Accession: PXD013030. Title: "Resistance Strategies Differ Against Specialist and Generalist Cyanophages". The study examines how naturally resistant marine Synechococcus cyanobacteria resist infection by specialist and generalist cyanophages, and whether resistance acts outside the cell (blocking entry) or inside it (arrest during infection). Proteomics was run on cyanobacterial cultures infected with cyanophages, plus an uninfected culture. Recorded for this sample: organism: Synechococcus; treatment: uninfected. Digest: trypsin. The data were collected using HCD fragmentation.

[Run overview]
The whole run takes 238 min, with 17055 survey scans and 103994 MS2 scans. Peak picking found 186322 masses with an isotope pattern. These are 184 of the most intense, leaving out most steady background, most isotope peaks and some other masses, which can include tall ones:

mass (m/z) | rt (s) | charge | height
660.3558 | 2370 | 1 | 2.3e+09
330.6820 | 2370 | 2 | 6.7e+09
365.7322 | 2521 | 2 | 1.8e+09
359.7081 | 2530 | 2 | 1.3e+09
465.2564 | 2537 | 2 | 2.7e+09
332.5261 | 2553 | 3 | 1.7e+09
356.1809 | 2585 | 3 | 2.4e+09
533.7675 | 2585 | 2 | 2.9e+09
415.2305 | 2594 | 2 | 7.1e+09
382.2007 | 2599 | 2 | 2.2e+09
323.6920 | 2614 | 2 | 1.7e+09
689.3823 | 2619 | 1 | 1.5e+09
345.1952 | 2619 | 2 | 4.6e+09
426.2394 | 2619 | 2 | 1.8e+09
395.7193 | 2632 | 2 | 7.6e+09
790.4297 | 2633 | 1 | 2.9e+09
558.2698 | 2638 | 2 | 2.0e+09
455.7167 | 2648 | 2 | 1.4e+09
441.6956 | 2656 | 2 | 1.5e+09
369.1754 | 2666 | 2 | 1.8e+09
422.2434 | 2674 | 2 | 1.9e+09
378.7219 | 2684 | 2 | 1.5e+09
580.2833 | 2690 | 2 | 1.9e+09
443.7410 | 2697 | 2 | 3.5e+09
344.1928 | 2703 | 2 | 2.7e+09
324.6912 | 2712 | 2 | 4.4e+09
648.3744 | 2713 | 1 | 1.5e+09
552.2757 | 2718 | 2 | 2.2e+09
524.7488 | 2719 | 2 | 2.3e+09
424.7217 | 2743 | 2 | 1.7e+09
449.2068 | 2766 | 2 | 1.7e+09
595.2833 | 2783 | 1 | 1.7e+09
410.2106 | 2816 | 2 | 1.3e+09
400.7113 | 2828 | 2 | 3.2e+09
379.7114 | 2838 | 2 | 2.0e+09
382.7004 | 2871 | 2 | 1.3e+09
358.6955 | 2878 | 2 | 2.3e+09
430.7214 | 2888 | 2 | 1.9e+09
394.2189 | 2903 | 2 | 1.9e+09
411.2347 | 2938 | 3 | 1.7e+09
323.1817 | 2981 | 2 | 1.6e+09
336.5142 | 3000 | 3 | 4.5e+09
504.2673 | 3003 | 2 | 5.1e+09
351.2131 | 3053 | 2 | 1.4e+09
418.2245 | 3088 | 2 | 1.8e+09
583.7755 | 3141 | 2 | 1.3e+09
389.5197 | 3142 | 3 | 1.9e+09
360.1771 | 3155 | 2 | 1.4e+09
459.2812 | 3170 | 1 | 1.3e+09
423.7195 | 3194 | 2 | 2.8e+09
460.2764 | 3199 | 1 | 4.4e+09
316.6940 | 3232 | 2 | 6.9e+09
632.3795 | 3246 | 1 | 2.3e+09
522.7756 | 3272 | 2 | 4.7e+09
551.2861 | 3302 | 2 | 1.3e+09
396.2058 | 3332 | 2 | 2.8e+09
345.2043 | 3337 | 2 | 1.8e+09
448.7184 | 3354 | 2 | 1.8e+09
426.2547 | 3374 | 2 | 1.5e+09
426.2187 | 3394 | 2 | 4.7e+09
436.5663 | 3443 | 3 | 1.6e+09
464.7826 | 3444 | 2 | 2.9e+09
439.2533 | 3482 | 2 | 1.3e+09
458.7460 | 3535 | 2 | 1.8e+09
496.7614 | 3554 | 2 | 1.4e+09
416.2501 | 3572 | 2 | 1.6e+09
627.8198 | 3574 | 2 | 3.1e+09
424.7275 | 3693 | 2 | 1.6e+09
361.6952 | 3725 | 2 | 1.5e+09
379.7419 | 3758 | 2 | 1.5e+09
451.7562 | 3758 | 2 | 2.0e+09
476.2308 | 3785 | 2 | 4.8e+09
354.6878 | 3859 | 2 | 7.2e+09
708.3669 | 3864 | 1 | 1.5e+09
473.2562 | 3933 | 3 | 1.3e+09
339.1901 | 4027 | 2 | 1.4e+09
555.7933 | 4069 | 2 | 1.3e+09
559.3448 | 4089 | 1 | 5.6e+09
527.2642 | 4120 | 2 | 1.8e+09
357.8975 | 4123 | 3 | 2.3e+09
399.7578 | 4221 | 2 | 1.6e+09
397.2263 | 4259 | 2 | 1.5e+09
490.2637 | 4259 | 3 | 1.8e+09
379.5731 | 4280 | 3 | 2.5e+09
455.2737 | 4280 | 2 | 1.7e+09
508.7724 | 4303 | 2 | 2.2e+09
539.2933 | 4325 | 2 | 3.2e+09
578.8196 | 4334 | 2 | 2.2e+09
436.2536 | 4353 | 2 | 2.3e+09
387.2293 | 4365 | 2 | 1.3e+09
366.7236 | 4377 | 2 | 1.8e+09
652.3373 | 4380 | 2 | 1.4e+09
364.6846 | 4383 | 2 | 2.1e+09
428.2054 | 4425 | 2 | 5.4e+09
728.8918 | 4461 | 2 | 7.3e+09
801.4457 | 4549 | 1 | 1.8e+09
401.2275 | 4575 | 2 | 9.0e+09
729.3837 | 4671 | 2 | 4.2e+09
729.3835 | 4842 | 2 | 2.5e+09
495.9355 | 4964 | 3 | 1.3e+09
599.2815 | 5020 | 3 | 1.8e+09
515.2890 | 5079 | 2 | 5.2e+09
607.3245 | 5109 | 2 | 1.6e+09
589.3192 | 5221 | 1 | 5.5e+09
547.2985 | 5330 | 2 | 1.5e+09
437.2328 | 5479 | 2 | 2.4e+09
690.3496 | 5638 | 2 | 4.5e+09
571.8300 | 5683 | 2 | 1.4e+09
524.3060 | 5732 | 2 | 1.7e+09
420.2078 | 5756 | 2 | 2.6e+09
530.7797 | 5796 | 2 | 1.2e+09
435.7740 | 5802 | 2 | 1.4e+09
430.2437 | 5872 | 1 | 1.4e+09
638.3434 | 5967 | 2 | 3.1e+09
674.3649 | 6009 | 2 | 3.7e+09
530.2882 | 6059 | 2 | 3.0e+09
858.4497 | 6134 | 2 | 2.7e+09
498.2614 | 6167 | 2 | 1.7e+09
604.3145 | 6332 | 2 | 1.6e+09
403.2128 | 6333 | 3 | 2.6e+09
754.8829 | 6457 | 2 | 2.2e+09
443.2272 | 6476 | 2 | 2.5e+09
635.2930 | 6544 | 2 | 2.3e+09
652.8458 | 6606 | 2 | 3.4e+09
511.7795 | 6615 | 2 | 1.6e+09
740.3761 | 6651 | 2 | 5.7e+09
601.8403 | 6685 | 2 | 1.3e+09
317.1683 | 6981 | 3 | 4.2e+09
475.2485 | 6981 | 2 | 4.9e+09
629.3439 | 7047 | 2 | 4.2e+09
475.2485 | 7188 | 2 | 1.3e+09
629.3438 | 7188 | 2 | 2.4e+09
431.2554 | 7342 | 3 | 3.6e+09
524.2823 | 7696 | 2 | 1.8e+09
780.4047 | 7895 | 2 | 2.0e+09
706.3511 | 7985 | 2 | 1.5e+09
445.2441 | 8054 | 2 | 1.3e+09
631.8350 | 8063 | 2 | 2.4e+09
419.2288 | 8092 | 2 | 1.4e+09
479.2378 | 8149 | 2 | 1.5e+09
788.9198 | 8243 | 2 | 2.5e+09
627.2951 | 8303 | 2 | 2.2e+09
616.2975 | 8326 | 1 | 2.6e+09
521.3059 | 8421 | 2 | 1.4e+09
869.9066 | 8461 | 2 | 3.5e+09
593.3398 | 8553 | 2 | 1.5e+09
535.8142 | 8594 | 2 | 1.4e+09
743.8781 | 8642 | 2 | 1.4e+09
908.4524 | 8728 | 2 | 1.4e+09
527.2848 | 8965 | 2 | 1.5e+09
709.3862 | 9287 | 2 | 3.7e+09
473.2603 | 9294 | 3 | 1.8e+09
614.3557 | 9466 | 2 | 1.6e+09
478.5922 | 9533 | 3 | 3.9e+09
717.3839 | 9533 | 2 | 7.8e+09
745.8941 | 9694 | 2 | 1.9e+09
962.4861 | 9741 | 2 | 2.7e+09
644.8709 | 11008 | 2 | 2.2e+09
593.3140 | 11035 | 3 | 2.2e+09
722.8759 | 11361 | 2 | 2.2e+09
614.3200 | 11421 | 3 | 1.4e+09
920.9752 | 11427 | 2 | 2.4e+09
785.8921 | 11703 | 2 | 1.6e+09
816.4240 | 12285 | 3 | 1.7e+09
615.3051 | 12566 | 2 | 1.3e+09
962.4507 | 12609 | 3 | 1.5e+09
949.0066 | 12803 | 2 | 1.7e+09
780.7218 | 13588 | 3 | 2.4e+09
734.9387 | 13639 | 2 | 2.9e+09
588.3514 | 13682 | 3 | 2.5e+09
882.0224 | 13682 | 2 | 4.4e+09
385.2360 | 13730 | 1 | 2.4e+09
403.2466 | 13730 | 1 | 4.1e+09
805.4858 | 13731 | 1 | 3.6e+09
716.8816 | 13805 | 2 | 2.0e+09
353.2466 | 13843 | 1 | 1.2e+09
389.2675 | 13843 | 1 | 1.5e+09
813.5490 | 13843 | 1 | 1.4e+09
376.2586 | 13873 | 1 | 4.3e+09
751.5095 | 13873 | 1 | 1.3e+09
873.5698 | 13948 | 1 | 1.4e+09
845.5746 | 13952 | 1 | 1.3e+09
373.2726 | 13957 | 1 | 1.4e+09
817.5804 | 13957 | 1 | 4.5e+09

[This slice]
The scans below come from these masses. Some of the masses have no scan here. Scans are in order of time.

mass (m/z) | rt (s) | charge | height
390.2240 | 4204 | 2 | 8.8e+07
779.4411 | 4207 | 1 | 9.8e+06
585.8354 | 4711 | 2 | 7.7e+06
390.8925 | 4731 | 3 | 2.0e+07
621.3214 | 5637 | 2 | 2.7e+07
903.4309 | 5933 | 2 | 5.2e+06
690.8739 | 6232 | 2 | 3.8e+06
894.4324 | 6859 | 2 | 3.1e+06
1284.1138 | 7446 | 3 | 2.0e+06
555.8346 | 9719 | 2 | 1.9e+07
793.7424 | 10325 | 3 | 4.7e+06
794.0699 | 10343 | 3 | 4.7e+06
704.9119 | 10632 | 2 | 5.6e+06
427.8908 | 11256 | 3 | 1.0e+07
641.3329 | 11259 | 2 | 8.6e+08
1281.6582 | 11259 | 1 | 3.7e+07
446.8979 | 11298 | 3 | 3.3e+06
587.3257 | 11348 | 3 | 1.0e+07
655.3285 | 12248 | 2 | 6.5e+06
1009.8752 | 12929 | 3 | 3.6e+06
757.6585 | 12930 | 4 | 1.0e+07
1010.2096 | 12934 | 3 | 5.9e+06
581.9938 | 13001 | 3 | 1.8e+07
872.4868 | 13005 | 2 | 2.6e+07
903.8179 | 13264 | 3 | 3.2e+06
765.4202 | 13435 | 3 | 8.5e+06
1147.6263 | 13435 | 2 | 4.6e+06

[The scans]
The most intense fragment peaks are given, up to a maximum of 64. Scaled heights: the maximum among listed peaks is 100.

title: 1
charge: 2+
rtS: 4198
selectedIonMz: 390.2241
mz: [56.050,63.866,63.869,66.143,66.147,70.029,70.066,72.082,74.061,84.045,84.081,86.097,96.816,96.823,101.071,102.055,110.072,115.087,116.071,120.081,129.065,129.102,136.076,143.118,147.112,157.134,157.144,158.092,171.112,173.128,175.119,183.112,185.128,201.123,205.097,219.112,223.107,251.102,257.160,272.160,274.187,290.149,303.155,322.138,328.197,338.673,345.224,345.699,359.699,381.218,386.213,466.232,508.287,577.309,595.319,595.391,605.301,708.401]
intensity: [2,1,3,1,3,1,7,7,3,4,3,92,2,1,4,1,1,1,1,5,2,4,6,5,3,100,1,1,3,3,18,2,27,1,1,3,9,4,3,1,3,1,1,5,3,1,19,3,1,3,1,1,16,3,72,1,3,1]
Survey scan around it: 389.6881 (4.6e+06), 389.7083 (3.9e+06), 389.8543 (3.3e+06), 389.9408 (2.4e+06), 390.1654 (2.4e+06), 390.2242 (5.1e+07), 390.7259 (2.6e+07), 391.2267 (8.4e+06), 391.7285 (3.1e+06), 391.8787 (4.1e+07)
Peptide call: ALSYAVR, very high
Marked peaks: 72.082 = V immonium, 86.097 = L/I immonium, 136.076 = Y immonium, 143.118 = int(AV-28), 157.134 = a(2), 158.092 = y(1)-17, 171.112 = int(AV), 173.128 = int(LS-28), 175.119 = y(1), 183.112 = int(LS-18), 185.128 = b(2), 201.123 = int(LS), 223.107 = int(SY-28), 251.102 = int(SY), 257.160 = y(2)-17, 272.160 = b(3), 274.187 = y(2), 322.138 = int(SYA), 328.197 = y(3)-17, 345.224 = y(3), 345.699 = y(6)-18^2, 381.218 = prec-18^2, 508.287 = y(4), 577.309 = y(5)-18, 595.319 = y(5), 708.401 = y(6)

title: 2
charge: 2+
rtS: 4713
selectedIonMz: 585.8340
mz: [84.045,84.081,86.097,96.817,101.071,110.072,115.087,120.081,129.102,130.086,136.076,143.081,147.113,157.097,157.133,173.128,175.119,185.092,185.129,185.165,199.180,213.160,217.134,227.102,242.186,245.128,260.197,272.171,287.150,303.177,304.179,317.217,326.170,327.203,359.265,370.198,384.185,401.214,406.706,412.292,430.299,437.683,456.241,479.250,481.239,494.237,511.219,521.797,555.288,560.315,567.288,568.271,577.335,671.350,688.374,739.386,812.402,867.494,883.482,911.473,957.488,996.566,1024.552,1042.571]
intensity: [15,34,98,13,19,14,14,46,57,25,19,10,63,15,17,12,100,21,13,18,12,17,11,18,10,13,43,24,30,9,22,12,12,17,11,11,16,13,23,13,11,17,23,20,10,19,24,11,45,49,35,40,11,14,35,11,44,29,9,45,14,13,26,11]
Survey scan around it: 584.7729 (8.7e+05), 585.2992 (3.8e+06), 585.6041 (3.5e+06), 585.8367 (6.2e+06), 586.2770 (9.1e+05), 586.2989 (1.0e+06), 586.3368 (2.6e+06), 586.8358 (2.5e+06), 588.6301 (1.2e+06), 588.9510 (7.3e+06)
Peptide call: FRPGQPEVLK, high
Marked peaks: 84.045 = E-18 immonium, 84.081 = K-17 immonium, 86.097 = L/I immonium, 101.071 = Q immonium, 120.081 = F immonium, 129.102 = y(1)-18, 130.086 = y(1)-17, 147.113 = y(1), 242.186 = y(2)-18, 260.197 = y(2), 287.150 = b(2)-17, 304.179 = b(2), 326.170 = int(PEV), 359.265 = y(3), 406.706 = b(7)^2, 456.241 = b(8)^2, 812.402 = b(7), 867.494 = y(8), 883.482 = a(8), 911.473 = b(8), 996.566 = a(9), 1024.552 = b(9)

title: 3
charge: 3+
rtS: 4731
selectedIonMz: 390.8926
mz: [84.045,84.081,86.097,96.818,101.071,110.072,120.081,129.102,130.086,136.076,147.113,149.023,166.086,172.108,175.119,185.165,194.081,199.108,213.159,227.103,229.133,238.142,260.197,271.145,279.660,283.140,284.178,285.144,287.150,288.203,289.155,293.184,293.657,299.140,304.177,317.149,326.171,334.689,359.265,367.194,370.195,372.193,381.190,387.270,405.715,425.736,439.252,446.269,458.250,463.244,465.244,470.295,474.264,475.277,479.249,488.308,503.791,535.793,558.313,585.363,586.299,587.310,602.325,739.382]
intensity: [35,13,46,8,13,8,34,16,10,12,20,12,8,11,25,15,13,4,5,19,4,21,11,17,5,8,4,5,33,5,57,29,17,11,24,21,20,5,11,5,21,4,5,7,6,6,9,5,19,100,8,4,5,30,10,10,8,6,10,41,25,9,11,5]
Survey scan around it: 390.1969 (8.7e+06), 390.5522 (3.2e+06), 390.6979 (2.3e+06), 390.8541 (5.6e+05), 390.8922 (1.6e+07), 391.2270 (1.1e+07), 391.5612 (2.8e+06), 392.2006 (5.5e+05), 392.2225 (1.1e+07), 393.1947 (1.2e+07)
The same neutral mass as scan 2, at another charge and at about the same time. Recurring here: that scan's b(2), y(1), y(2) and y(3).
Peptide call: FRPGQPEVLK, very high
Marked peaks: 84.045 = E-18 immonium, 84.081 = K-17 immonium, 86.097 = L/I immonium, 101.071 = Q immonium, 120.081 = F immonium, 129.102 = y(1)-18, 130.086 = y(1)-17, 147.113 = y(1), 260.197 = y(2), 283.140 = int(PGQ), 284.178 = y(5)-18^2, 285.144 = b(5)-17^2, 287.150 = b(2)-17, 293.184 = y(5)^2, 293.657 = b(5)^2, 304.177 = b(2), 326.171 = int(PEV), 359.265 = y(3), 425.736 = y(8)-17^2, 439.252 = int(PEVL), 458.250 = b(4), 470.295 = y(4)-18, 488.308 = y(4), 503.791 = y(9)-17^2, 585.363 = y(5)

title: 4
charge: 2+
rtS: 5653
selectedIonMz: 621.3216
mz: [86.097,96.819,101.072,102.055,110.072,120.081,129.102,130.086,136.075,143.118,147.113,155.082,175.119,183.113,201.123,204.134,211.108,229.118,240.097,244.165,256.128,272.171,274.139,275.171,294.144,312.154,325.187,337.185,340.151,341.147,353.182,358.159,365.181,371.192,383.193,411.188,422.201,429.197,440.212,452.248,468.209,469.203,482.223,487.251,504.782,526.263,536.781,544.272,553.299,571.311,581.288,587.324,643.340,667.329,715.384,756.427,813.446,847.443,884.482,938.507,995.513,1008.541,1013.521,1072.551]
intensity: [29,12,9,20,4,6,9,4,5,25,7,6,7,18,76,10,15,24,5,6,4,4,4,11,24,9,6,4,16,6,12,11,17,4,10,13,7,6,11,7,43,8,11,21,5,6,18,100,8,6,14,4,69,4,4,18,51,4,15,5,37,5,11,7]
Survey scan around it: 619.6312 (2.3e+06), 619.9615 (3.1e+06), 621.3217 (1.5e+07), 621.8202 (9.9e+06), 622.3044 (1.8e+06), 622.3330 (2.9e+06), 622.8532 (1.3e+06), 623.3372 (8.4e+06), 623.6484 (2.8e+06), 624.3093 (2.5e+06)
Peptide call: EVT[+27.9949]AGLVGPDAGK, high
Marked peaks: 86.097 = L/I immonium, 102.055 = a(1), 129.102 = y(1)-18, 130.086 = y(1)-17, 147.113 = y(1), 155.082 = int(GP), 201.123 = a(2), 204.134 = y(2), 211.108 = b(2)-18, 229.118 = b(2), 275.171 = y(3), 340.151 = b(3)-18, 341.147 = int(GPDA), 358.159 = b(3), 371.192 = int(T[+27.9949]AGL), 411.188 = b(4)-18, 429.197 = b(4), 468.209 = b(5)-18, 487.251 = y(5), 526.263 = y(6)-18, 544.272 = y(6), 581.288 = b(6)-18, 643.340 = y(7), 756.427 = y(8), 813.446 = y(9), 884.482 = y(10), 995.513 = y(11)-18, 1013.521 = y(11)

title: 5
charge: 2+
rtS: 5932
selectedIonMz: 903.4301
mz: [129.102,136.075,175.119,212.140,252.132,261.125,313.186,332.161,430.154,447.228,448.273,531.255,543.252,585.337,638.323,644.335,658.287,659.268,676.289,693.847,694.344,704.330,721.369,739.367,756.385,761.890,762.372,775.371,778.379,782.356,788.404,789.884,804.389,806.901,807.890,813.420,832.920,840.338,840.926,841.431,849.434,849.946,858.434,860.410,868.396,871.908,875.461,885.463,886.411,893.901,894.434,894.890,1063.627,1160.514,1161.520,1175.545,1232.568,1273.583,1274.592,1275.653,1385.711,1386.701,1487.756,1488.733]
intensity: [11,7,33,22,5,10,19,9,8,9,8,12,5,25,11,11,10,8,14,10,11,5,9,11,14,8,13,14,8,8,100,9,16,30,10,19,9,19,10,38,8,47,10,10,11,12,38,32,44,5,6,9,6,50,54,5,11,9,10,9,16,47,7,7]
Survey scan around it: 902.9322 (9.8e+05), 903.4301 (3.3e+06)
Peptide call: LM[+15.9949]AAQIPDADGTTEAQR with an M+2 precursor, low
Marked peaks: 175.119 = y(1), 261.125 = b(2), 332.161 = b(3), 531.255 = b(5), 644.335 = b(6), 762.372 = y(7), 893.901 = prec-17^2, 1160.514 = y(11), 1161.520 = y(11)+i, 1273.583 = y(12), 1274.592 = y(12)+i

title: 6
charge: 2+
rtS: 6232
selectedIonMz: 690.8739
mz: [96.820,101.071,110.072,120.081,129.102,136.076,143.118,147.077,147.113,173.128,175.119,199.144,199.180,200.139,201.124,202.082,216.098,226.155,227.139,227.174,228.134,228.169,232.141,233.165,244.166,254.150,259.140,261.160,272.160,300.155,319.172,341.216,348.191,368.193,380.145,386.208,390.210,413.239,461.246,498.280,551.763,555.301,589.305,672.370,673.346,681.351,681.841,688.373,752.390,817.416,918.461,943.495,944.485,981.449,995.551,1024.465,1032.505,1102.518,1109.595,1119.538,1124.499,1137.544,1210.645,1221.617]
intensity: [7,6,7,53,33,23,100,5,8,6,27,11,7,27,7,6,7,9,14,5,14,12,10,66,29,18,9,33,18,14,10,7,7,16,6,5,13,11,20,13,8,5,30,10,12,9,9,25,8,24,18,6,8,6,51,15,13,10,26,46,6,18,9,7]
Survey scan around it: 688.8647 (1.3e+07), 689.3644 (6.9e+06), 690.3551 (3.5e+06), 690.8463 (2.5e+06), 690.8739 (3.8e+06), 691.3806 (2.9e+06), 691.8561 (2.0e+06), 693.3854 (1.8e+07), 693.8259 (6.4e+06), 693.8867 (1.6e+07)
Peptide call: [+57.0215]-LTNPEQVQGLPK, very low
Marked peaks: 101.071 = Q immonium, 129.102 = y(1)-18, 143.118 = a(1), 147.113 = y(1), 226.155 = y(2)-18, 227.139 = y(2)-17, 244.166 = y(2), 254.150 = b(2)-18, 272.160 = b(2), 368.193 = b(3)-18, 498.280 = y(9)^2, 555.301 = y(10)^2, 995.551 = y(9), 1109.595 = y(10), 1210.645 = y(11)

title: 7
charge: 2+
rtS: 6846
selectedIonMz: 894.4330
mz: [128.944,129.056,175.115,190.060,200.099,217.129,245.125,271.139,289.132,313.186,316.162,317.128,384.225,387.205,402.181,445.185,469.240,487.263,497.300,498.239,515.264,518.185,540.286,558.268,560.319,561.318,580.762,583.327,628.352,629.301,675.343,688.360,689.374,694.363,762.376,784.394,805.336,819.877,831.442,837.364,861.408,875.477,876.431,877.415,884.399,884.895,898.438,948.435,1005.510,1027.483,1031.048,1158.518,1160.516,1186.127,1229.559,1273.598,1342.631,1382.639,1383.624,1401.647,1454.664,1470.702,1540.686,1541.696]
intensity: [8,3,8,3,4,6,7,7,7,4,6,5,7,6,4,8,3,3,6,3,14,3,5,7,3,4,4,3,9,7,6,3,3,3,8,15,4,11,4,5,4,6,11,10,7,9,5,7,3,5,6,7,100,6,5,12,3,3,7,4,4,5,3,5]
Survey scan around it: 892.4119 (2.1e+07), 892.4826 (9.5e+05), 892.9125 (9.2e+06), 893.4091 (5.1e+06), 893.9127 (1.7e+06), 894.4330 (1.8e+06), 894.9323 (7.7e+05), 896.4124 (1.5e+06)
Peptide call: LMAAQIPDADGTTEAQR, high
Marked peaks: 271.139 = int(AAQ), 313.186 = int(AQI), 384.225 = int(AAQI), 387.205 = b(4), 402.181 = int(MAAQ), 498.239 = b(5)-17, 515.264 = b(5), 580.762 = y(11)^2, 628.352 = b(6), 762.376 = y(7), 948.435 = y(9), 1160.516 = y(11), 1273.598 = y(12), 1401.647 = y(13)

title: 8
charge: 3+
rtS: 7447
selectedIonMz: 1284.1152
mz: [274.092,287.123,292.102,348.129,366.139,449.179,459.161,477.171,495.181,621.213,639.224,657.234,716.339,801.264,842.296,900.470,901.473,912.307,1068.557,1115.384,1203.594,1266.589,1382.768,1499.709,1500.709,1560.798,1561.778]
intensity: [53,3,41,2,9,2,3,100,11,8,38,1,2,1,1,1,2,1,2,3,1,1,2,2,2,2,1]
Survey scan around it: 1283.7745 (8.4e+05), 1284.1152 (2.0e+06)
Peptide call: unassigned

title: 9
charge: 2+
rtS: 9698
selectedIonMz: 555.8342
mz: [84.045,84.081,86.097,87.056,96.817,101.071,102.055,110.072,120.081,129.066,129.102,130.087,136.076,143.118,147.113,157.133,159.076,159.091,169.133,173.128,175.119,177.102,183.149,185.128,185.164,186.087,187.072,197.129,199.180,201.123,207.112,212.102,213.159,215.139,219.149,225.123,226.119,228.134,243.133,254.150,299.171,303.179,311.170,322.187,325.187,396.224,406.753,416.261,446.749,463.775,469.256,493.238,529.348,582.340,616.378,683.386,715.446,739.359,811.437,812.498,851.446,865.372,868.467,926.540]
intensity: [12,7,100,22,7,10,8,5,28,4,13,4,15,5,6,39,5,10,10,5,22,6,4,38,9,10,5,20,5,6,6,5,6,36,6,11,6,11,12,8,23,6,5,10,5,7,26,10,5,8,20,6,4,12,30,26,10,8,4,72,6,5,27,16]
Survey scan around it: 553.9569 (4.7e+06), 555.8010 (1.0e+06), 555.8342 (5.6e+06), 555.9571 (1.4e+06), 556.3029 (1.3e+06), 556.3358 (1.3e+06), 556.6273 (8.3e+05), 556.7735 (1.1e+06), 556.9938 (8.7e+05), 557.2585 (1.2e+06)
Peptide call: ALNPVSLLQR, very high
Marked peaks: 84.045 = Q-17 immonium, 86.097 = L/I immonium, 87.056 = N immonium, 101.071 = Q immonium, 157.133 = a(2), 169.133 = int(PV-28), 173.128 = int(SL-28), 175.119 = y(1), 185.128 = b(2), 197.129 = int(PV), 201.123 = int(SL), 212.102 = int(NP), 228.134 = int(LN), 299.171 = b(3), 303.179 = y(2), 311.170 = int(NPV), 325.187 = int(LNP), 396.224 = b(4), 406.753 = y(7)^2, 416.261 = y(3), 463.775 = y(8)^2, 529.348 = y(4), 616.378 = y(5), 715.446 = y(6), 812.498 = y(7), 926.540 = y(8)
Likely co-fragmented peptide: ELGQTLFFR/2 at m/z 555.80, with 243.133 = b(2), 322.187 = y(2), 469.256 = y(3), 582.340 = y(4), 683.386 = y(5), 868.467 = y(7)

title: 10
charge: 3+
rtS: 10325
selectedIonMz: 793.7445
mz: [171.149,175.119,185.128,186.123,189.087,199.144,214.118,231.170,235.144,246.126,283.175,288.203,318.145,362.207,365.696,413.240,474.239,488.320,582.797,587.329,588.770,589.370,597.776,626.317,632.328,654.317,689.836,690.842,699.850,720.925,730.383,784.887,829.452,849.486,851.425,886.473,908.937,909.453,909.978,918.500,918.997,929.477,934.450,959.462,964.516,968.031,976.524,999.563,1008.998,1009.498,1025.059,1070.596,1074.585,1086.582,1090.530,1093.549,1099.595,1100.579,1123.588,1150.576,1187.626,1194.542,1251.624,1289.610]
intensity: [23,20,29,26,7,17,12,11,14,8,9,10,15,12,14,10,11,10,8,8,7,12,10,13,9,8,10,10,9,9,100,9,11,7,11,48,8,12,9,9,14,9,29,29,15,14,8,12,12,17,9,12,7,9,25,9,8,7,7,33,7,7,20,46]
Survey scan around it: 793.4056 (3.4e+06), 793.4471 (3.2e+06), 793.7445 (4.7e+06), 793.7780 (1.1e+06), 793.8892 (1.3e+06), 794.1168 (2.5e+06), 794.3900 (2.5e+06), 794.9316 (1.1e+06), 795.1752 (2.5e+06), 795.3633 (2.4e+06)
Peptide call: VVYVTDAGQANHFAGVFQVAER with an M+1 precursor, high
Marked peaks: 171.149 = a(2), 175.119 = y(1), 199.144 = b(2), 362.207 = b(3), 730.383 = b(7)-18, 851.425 = y(16)^2, 908.937 = y(17)^2, 959.462 = y(18)^2, 976.524 = y(9), 1008.998 = y(19)^2, 1009.498 = y(19)^2+i, 1090.530 = y(20)^2, 1123.588 = y(10)

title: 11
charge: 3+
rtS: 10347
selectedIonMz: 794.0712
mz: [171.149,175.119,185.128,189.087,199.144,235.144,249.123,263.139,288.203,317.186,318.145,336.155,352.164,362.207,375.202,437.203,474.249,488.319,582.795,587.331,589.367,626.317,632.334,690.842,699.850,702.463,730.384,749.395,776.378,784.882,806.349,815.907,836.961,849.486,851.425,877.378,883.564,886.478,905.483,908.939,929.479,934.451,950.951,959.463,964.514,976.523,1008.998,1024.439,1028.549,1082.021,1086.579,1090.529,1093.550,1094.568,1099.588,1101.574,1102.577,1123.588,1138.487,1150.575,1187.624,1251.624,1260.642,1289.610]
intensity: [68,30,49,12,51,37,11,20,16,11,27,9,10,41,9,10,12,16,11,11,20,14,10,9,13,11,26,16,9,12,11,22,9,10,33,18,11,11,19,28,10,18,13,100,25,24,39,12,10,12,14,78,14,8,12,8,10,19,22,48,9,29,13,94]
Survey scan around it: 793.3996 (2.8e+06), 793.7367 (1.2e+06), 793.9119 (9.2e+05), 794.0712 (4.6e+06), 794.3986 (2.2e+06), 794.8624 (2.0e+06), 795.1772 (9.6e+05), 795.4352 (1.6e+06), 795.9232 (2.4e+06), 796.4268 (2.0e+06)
Peptide call: VVYVTDAGQANHFAGVFQVAER with an M+2 precursor, very high
Marked peaks: 171.149 = a(2), 175.119 = y(1), 199.144 = b(2), 235.144 = int(VY-28), 263.139 = int(VY), 362.207 = b(3), 375.202 = y(3), 749.395 = y(6), 815.907 = y(15)^2, 851.425 = y(16)^2, 905.483 = y(8), 908.939 = y(17)^2, 950.951 = y(18)-17^2, 959.463 = y(18)^2, 976.523 = y(9), 1008.998 = y(19)^2, 1082.021 = y(20)-17^2, 1090.529 = y(20)^2, 1123.588 = y(10), 1260.642 = y(11)

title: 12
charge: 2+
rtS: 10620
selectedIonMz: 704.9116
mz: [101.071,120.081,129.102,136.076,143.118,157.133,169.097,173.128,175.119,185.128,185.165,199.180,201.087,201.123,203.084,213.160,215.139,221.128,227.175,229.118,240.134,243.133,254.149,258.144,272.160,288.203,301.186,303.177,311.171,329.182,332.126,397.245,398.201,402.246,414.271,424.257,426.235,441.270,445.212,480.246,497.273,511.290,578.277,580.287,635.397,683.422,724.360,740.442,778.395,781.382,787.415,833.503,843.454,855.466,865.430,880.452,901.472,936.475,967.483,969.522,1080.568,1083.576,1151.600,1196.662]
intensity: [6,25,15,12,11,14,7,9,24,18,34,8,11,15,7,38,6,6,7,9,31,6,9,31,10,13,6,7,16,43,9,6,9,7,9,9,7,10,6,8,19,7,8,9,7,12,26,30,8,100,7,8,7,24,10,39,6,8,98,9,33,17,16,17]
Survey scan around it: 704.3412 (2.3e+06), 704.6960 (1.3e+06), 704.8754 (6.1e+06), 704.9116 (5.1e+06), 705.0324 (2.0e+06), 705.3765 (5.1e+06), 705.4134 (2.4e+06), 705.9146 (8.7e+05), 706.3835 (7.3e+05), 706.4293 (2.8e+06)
Peptide call: LVLDLDGPALVQR, very high
Marked peaks: 101.071 = Q immonium, 175.119 = y(1), 185.165 = a(2), 213.160 = b(2), 303.177 = y(2), 402.246 = y(3), 441.270 = b(4), 683.422 = y(6), 740.442 = y(7), 855.466 = y(8), 1083.576 = y(10), 1196.662 = y(11)
Likely co-fragmented peptide: GSIALSVGGSYELR/2 at m/z 704.87, with 258.144 = b(3), 288.203 = y(2), 329.182 = b(4), 724.360 = y(6), 781.382 = y(7), 880.452 = y(8), 967.483 = y(9), 1080.568 = y(10), 1151.600 = y(11)

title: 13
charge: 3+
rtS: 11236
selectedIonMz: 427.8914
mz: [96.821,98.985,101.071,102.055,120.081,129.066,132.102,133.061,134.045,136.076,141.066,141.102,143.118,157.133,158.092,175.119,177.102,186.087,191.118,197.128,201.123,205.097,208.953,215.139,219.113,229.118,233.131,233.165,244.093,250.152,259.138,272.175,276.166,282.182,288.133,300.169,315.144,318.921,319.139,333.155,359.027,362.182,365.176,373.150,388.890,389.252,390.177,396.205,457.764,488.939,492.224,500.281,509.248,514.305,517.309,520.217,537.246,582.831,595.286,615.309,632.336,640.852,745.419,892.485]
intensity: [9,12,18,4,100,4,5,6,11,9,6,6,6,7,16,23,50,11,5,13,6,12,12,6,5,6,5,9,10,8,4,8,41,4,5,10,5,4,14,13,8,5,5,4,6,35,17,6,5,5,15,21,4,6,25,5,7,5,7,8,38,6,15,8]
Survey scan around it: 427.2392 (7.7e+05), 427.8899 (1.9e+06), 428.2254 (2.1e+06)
Peptide call: GFNAFIDQITR, very high
Marked peaks: 101.071 = Q immonium, 120.081 = F immonium, 158.092 = y(1)-17, 175.119 = y(1), 177.102 = a(2), 186.087 = int(NA), 191.118 = int(AF-28), 197.128 = int(IT-18), 201.123 = int(ID-28), 205.097 = b(2), 215.139 = int(IT), 219.113 = int(AF), 229.118 = int(ID), 244.093 = int(DQ), 250.152 = y(4)-18^2, 259.138 = y(2)-17, 276.166 = y(2), 319.139 = b(3), 333.155 = int(FNA), 362.182 = a(4), 373.150 = b(4)-17, 389.252 = y(3), 390.177 = b(4), 500.281 = y(4)-17, 509.248 = a(5), 517.309 = y(4), 520.217 = b(5)-17, 537.246 = b(5), 615.309 = y(5)-17, 632.336 = y(5), 745.419 = y(6), 892.485 = y(7)

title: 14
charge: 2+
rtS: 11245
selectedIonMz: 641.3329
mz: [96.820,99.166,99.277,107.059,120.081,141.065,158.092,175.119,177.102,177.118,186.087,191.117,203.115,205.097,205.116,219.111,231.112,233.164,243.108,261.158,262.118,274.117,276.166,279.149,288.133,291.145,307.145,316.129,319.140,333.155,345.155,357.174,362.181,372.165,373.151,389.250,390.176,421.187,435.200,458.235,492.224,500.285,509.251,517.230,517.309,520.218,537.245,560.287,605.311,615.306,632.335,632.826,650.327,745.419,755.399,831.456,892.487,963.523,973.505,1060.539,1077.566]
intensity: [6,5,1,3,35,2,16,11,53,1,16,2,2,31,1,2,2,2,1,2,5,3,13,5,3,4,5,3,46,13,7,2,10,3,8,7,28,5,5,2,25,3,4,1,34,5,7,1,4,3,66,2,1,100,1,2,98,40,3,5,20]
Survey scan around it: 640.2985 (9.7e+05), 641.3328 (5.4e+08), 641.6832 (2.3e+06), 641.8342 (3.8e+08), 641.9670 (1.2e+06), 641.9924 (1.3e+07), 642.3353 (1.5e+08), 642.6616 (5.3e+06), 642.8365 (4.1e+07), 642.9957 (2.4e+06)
Same neutral mass as scan 13, at another charge and at about the same time. The peaks in common include that scan's b(5), y(1), y(2), y(3), y(4), y(5), y(6) and y(7).
Peptide call: GFNAFIDQITR, very high
Marked peaks: 120.081 = F immonium, 158.092 = y(1)-17, 175.119 = y(1), 177.102 = a(2), 186.087 = int(NA), 191.117 = int(AF-28), 205.097 = b(2), 219.111 = int(AF), 233.164 = int(FI-28), 261.158 = int(FI), 262.118 = int(FN), 276.166 = y(2), 291.145 = a(3), 319.140 = b(3), 333.155 = int(FNA), 357.174 = int(IDQ), 362.181 = a(4), 372.165 = b(4)-18, 373.151 = b(4)-17, 389.250 = y(3), 390.176 = b(4), 500.285 = y(4)-17, 509.251 = a(5), 517.309 = y(4), 520.218 = b(5)-17, 537.245 = b(5), 615.306 = y(5)-17, 632.335 = y(5), 650.327 = b(6), 745.419 = y(6), 892.487 = y(7), 963.523 = y(8), 1060.539 = y(9)-17, 1077.566 = y(9)

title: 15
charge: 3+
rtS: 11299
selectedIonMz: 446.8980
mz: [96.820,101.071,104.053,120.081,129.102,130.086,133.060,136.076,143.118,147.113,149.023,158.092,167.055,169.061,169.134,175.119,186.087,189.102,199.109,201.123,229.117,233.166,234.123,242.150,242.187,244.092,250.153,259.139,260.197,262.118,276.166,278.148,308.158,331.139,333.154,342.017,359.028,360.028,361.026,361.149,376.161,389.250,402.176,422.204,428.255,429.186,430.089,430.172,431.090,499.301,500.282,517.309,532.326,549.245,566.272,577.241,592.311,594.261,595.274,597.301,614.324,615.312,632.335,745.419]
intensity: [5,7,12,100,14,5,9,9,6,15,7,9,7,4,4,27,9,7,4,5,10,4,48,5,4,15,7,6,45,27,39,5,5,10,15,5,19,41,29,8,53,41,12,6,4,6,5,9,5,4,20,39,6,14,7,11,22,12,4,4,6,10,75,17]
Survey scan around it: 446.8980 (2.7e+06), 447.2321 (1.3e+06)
Against scan 13, this peptide measures about 57.02 Da heavier. The peaks in common include scan 13's y(1), y(2), y(3), y(4), y(5) and y(6). Shifted by that mass: that scan's b(2) to 262.118, b(3) to 376.161, b(5) to 594.261.
Peptide call: [+57.0215]-GFNAFIDQITR, moderate
Marked peaks: 101.071 = Q immonium, 120.081 = F immonium, 158.092 = y(1)-17, 175.119 = y(1), 186.087 = int(NA), 201.123 = int(ID-28), 229.117 = int(ID), 234.123 = a(2), 242.150 = int(QI), 244.092 = int(DQ), 250.153 = y(4)-18^2, 259.139 = y(2)-17, 262.118 = b(2), 276.166 = y(2), 308.158 = y(5)-17^2, 333.154 = int(FNA), 376.161 = b(3), 389.250 = y(3), 429.186 = b(4)-18, 430.172 = b(4)-17, 499.301 = y(4)-18, 500.282 = y(4)-17, 517.309 = y(4), 566.272 = a(5), 577.241 = b(5)-17, 594.261 = b(5), 614.324 = y(5)-18, 615.312 = y(5)-17, 632.335 = y(5), 745.419 = y(6)

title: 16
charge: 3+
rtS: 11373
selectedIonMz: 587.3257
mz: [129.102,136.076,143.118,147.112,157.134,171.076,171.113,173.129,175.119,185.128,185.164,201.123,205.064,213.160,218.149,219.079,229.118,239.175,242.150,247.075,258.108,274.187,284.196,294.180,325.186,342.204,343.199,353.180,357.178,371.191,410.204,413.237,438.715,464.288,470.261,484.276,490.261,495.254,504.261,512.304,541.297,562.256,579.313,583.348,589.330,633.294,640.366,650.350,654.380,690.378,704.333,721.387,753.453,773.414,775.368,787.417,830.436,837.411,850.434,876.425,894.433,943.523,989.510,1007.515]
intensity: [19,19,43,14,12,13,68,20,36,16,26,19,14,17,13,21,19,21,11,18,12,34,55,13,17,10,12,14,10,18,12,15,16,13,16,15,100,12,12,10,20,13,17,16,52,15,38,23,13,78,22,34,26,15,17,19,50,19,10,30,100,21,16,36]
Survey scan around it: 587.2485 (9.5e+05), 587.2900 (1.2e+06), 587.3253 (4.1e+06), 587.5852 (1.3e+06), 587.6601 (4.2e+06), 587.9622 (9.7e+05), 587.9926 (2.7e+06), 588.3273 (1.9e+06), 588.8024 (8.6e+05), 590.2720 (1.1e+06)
Peptide call: VALVEAGIIGM[+15.9949]TVSEVR, very high
Marked peaks: 143.118 = a(2), 157.134 = int(AL-28), 171.113 = b(2), 173.129 = int(TV-28), 175.119 = y(1), 185.128 = int(AL), 185.164 = int(LV-28), 201.123 = int(TV), 205.064 = int(GM[+15.9949]), 213.160 = int(LV), 229.118 = int(VE), 242.150 = int(AGI), 258.108 = int(EAG), 274.187 = y(2), 284.196 = b(3), 342.204 = int(LVE), 357.178 = int(VEAG), 371.191 = int(EAGI), 410.204 = y(7)-18^2, 413.237 = int(ALVE), 438.715 = y(8)-18^2, 490.261 = y(4), 495.254 = y(9)-18^2, 504.261 = y(9)^2, 512.304 = b(5), 583.348 = b(6), 589.330 = y(5), 640.366 = b(7), 690.378 = y(6), 753.453 = b(8), 773.414 = y(7)-64, 830.436 = y(8)-64, 837.411 = y(7), 876.425 = y(8)-18, 894.433 = y(8), 943.523 = y(9)-64, 989.510 = y(9)-18, 1007.515 = y(9)

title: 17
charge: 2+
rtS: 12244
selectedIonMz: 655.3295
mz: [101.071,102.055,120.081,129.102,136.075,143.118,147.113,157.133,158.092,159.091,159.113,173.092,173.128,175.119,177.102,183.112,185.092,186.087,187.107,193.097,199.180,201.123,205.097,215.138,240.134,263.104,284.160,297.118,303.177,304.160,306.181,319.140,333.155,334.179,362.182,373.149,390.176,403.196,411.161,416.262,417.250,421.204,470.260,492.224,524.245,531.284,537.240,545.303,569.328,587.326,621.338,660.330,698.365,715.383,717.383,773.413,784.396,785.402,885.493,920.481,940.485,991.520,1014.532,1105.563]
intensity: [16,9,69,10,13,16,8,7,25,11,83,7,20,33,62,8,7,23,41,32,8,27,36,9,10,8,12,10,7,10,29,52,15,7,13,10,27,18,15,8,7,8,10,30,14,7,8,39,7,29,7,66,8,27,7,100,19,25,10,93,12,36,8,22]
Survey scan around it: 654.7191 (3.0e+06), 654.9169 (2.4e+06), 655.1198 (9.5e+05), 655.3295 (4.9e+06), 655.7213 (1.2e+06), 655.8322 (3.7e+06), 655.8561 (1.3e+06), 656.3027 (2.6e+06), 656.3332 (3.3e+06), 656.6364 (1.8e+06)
Relative to scan 13, this peptide measures about 27.99 Da heavier. Shared peaks include that scan's b(2), b(3), b(4), b(5) and y(1). Moved by the same mass: that scan's y(2) to 304.160, y(3) to 417.250, y(4) to 545.303, y(5) to 660.330, y(6) to 773.413.
Peptide call: GFNAFIDQIT[+27.9949]R, high
Marked peaks: 101.071 = Q immonium, 120.081 = F immonium, 158.092 = y(1)-17, 175.119 = y(1), 177.102 = a(2), 186.087 = int(NA), 205.097 = b(2), 304.160 = y(2), 319.140 = b(3), 333.155 = int(FNA), 362.182 = a(4), 373.149 = b(4)-17, 390.176 = b(4), 417.250 = y(3), 470.260 = int(IDQI), 537.240 = b(5), 545.303 = y(4), 660.330 = y(5), 773.413 = y(6), 920.481 = y(7), 991.520 = y(8), 1105.563 = y(9)

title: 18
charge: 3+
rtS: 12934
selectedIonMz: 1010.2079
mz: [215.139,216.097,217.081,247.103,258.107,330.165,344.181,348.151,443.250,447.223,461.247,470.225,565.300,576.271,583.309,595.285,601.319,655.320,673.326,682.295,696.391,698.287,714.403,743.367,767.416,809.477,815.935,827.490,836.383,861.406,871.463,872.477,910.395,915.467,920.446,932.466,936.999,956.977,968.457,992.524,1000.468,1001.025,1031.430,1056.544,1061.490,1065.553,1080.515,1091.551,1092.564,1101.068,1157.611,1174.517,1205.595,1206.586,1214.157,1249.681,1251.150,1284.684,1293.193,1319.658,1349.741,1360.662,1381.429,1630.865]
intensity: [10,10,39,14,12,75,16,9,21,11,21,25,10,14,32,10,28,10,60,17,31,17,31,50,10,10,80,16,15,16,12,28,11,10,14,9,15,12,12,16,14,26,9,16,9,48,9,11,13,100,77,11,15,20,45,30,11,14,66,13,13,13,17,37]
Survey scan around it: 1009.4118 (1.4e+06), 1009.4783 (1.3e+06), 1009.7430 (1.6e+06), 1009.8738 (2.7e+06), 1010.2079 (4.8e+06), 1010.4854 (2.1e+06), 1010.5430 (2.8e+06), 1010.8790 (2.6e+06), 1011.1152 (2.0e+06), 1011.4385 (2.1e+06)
Peptide call: SELLSALLAEQEIPHNLLNAKPENVER with an M+1 precursor, very high
Marked peaks: 217.081 = b(2), 258.107 = int(EQ), 330.165 = b(3), 443.250 = b(4), 583.309 = b(6)-18, 601.319 = b(6), 696.391 = b(7)-18, 714.403 = b(7), 743.367 = y(6), 767.416 = y(13)^2, 809.477 = b(8)-18, 815.935 = y(14)^2, 827.490 = b(8), 871.463 = y(7), 872.477 = y(15)^2, 936.999 = y(16)^2, 992.524 = y(17)-17^2, 1001.025 = y(17)^2, 1056.544 = y(9), 1065.553 = y(18)^2, 1092.564 = y(19)-17^2, 1101.068 = y(19)^2, 1157.611 = y(20)^2, 1214.157 = y(21)^2, 1249.681 = y(22)^2, 1293.193 = y(23)^2, 1349.741 = y(24)^2, 1630.865 = y(14)

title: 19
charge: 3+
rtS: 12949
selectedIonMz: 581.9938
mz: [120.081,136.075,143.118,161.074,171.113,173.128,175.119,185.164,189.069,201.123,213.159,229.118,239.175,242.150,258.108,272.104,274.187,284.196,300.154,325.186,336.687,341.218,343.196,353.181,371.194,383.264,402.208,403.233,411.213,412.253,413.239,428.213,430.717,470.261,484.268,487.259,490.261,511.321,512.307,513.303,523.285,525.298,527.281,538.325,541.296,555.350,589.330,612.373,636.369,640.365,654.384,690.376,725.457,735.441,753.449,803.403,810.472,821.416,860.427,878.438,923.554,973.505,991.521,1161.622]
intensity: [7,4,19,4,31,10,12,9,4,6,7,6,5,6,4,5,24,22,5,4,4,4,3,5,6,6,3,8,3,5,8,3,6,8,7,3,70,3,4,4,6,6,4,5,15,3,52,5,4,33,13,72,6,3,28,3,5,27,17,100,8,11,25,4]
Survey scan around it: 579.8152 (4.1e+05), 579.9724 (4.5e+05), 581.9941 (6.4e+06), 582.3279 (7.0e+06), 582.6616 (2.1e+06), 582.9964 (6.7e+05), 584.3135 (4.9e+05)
Relative to scan 16, this peptide measures about 16.00 Da lighter. Shared peaks include that scan's b(5), b(7), b(8), y(1), y(2), y(4), y(5) and y(6). Shifted by that mass: that scan's y(7) to 821.416, y(8) to 878.438, y(9) to 991.521.
Peptide call: VALVEAGIIGMTVSEVR, very high
Marked peaks: 143.118 = a(2), 161.074 = int(GM-28), 171.113 = b(2), 173.128 = int(TV-28), 175.119 = y(1), 185.164 = int(LV-28), 189.069 = int(GM), 201.123 = int(TV), 213.159 = int(LV), 229.118 = int(VE), 242.150 = int(AGI), 258.108 = int(EAG), 274.187 = y(2), 284.196 = b(3), 300.154 = int(VEA), 336.687 = y(6)-18^2, 341.218 = int(GIIG), 371.194 = int(EAGI), 383.264 = b(4), 402.208 = y(7)-18^2, 403.233 = y(3), 411.213 = y(7)^2, 413.239 = int(ALVE), 430.717 = y(8)-18^2, 487.259 = y(9)-18^2, 490.261 = y(4), 512.307 = b(5), 589.330 = y(5), 612.373 = a(7), 640.365 = b(7), 690.376 = y(6), 725.457 = a(8), 735.441 = b(8)-18, 753.449 = b(8), 803.403 = y(7)-18, 821.416 = y(7), 860.427 = y(8)-18, 878.438 = y(8), 923.554 = b(10), 973.505 = y(9)-18, 991.521 = y(9), 1161.622 = y(11)

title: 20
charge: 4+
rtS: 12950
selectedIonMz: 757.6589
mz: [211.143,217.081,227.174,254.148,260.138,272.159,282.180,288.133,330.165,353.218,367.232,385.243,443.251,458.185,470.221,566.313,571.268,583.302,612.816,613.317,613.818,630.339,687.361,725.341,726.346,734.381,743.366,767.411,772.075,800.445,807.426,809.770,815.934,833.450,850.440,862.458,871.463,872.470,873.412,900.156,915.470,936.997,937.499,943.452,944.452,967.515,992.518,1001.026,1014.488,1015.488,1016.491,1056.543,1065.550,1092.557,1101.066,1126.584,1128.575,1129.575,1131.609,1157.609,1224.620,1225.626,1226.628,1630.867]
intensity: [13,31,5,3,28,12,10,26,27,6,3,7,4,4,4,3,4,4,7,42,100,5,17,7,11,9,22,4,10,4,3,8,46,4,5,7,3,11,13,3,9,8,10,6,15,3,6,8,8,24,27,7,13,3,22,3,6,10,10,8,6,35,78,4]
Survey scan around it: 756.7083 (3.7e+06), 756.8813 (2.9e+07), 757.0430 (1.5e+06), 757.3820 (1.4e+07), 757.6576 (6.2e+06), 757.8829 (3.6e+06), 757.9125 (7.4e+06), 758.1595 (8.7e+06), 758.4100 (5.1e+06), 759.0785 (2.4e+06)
Peptide call: SELLSALLAEQEIPHNLLNAKPENVER, very high
Marked peaks: 217.081 = b(2), 254.148 = int(LSA-18), 272.159 = int(LSA), 330.165 = b(3), 385.243 = int(LLSA), 443.251 = b(4), 458.185 = int(AEQE), 583.302 = b(6)-18, 726.346 = y(6)-17, 734.381 = y(19)^3, 743.366 = y(6), 767.411 = y(13)^2, 772.075 = y(20)^3, 807.426 = b(15)-18^2, 809.770 = y(21)^3, 815.934 = y(14)^2, 833.450 = y(22)^3, 862.458 = y(23)^3, 871.463 = y(7), 872.470 = y(15)^2, 900.156 = y(24)^3, 936.997 = y(16)^2, 937.499 = y(16)^2+i, 992.518 = y(17)-17^2, 1001.026 = y(17)^2, 1056.543 = y(9), 1065.550 = y(18)^2, 1092.557 = y(19)-17^2, 1101.066 = y(19)^2, 1157.609 = y(20)^2, 1630.867 = y(14)

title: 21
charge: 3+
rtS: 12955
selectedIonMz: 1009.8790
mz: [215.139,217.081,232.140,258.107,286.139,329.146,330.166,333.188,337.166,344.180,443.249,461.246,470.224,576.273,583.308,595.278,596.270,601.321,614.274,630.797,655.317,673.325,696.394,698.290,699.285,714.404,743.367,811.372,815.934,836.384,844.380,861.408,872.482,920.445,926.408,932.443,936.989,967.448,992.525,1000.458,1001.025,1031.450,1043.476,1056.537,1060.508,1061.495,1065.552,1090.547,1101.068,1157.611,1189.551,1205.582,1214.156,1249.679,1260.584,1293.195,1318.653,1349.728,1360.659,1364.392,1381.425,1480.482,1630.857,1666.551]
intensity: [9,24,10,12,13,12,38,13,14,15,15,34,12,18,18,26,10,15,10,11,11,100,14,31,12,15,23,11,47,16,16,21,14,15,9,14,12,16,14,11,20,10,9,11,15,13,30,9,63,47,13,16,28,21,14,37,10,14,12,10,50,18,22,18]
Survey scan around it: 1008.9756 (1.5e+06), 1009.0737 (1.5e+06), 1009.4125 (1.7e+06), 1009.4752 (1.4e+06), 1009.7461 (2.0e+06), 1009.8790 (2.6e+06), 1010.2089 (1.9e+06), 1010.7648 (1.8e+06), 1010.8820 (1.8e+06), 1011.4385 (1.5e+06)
Same neutral mass as scan 20, at another charge and at about the same time. Recurring here: that scan's y(14), y(14)^2, y(15)^2, y(16)^2, y(17)^2, y(18)^2, y(19)^2 and y(20)^2.
Peptide call: SELLSALLAEQEIPHNLLNAKPENVER, very high
Marked peaks: 217.081 = b(2), 258.107 = int(EQ), 329.146 = int(AEQ), 330.166 = b(3), 443.249 = b(4), 583.308 = b(6)-18, 601.321 = b(6), 696.394 = b(7)-18, 714.404 = b(7), 743.367 = y(6), 815.934 = y(14)^2, 872.482 = y(15)^2, 936.989 = y(16)^2, 992.525 = y(17)-17^2, 1001.025 = y(17)^2, 1056.537 = y(9), 1065.552 = y(18)^2, 1101.068 = y(19)^2, 1157.611 = y(20)^2, 1214.156 = y(21)^2, 1249.679 = y(22)^2, 1293.195 = y(23)^2, 1349.728 = y(24)^2, 1630.857 = y(14)

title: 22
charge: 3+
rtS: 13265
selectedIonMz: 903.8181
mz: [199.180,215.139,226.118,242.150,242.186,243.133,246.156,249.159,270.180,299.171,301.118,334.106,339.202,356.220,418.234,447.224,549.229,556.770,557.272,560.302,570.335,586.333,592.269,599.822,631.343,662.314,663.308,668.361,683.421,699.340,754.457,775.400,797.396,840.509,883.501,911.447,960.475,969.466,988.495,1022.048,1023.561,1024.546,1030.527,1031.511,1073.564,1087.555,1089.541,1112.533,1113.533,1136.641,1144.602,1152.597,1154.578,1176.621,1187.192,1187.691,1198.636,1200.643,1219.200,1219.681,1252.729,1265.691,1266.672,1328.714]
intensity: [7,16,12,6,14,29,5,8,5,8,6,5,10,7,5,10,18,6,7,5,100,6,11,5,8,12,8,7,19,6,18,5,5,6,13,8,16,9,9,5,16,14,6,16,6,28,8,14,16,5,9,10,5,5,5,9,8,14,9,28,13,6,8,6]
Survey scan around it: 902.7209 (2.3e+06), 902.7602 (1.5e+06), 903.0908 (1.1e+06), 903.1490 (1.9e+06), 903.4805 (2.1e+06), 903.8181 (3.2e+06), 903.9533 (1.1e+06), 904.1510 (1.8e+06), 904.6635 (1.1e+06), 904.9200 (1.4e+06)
Peptide call: EIIPQLTVEENLQLGM[+15.9949]EALPGGLAR with an M+2 precursor, very high
Marked peaks: 215.139 = a(2), 226.118 = int(PQ), 242.150 = int(QL), 243.133 = b(2), 246.156 = y(2), 299.171 = int(QLG), 334.106 = int(GM[+15.9949]E), 339.202 = int(IPQ), 356.220 = b(3), 570.335 = y(6), 668.361 = int(PQLTVE), 683.421 = y(7), 754.457 = y(8), 883.501 = y(9), 1023.561 = b(9), 1030.527 = y(10), 1087.555 = y(11), 1136.641 = y(12)-64, 1152.597 = b(10), 1176.621 = y(22)^2, 1200.643 = y(12), 1266.672 = b(11), 1328.714 = y(13)

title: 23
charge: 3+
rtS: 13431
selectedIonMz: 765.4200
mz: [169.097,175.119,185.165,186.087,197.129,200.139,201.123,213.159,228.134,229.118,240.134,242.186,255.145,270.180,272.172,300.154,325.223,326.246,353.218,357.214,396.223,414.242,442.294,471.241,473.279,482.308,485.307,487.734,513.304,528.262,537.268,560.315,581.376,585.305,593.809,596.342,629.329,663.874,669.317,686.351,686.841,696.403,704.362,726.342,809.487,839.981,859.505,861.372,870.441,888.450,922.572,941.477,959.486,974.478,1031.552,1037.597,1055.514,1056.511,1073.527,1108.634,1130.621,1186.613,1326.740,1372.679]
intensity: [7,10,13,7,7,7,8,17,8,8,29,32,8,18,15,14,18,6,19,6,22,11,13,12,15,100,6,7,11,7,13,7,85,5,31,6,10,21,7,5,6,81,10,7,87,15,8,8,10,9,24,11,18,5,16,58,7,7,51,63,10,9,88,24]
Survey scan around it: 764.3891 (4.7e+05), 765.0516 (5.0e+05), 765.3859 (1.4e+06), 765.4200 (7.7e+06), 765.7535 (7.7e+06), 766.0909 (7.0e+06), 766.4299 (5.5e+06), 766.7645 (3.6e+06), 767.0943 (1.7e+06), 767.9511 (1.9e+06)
Peptide call: IVLM[+15.9949]SSGPSANIADIIDVPLPR, very high
Marked peaks: 175.119 = y(1), 185.165 = a(2), 186.087 = int(AN), 197.129 = int(VP), 200.139 = int(NI-28), 201.123 = int(DI-28), 213.159 = b(2), 228.134 = int(NI), 229.118 = int(DI), 255.145 = y(2)-17, 272.172 = y(2), 300.154 = int(IAD), 326.246 = b(3), 473.279 = b(4), 482.308 = y(4), 560.315 = b(5), 581.376 = y(5), 629.329 = b(6)-18, 686.351 = b(7)-18, 696.403 = y(6), 704.362 = b(7), 809.487 = y(7), 870.441 = b(9)-18, 888.450 = b(9), 922.572 = y(8), 941.477 = b(10)-18, 959.486 = b(10), 1037.597 = y(9), 1055.514 = b(11)-18, 1056.511 = b(11)-17, 1073.527 = b(11), 1108.634 = y(10), 1186.613 = b(12), 1372.679 = b(14)

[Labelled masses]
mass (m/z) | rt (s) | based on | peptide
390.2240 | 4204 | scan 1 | ALSYAVR
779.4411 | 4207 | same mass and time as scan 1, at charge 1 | ALSYAVR
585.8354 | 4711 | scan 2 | FRPGQPEVLK
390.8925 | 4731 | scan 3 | FRPGQPEVLK
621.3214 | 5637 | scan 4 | EVT[+27.9949]AGLVGPDAGK
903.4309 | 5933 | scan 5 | LM[+15.9949]AAQIPDADGTTEAQR with an M+2 precursor (uncertain)
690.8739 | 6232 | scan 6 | [+57.0215]-LTNPEQVQGLPK (only a guess)
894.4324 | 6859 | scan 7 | LMAAQIPDADGTTEAQR
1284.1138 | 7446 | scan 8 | unknown
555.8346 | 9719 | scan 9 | ALNPVSLLQR
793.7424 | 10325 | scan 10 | VVYVTDAGQANHFAGVFQVAER with an M+1 precursor
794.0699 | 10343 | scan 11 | VVYVTDAGQANHFAGVFQVAER with an M+2 precursor
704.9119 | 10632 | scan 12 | LVLDLDGPALVQR
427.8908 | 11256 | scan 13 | GFNAFIDQITR
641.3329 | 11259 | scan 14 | GFNAFIDQITR
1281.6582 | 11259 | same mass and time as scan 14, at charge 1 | GFNAFIDQITR
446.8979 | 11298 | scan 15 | [+57.0215]-GFNAFIDQITR (uncertain)
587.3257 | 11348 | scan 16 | VALVEAGIIGM[+15.9949]TVSEVR
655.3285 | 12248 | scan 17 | GFNAFIDQIT[+27.9949]R
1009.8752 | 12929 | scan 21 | SELLSALLAEQEIPHNLLNAKPENVER
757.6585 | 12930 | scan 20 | SELLSALLAEQEIPHNLLNAKPENVER
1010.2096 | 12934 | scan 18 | SELLSALLAEQEIPHNLLNAKPENVER with an M+1 precursor
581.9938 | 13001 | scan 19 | VALVEAGIIGMTVSEVR
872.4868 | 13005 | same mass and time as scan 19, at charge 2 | VALVEAGIIGMTVSEVR
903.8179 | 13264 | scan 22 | EIIPQLTVEENLQLGM[+15.9949]EALPGGLAR with an M+2 precursor
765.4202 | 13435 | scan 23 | IVLM[+15.9949]SSGPSANIADIIDVPLPR
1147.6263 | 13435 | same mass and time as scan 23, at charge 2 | IVLM[+15.9949]SSGPSANIADIIDVPLPR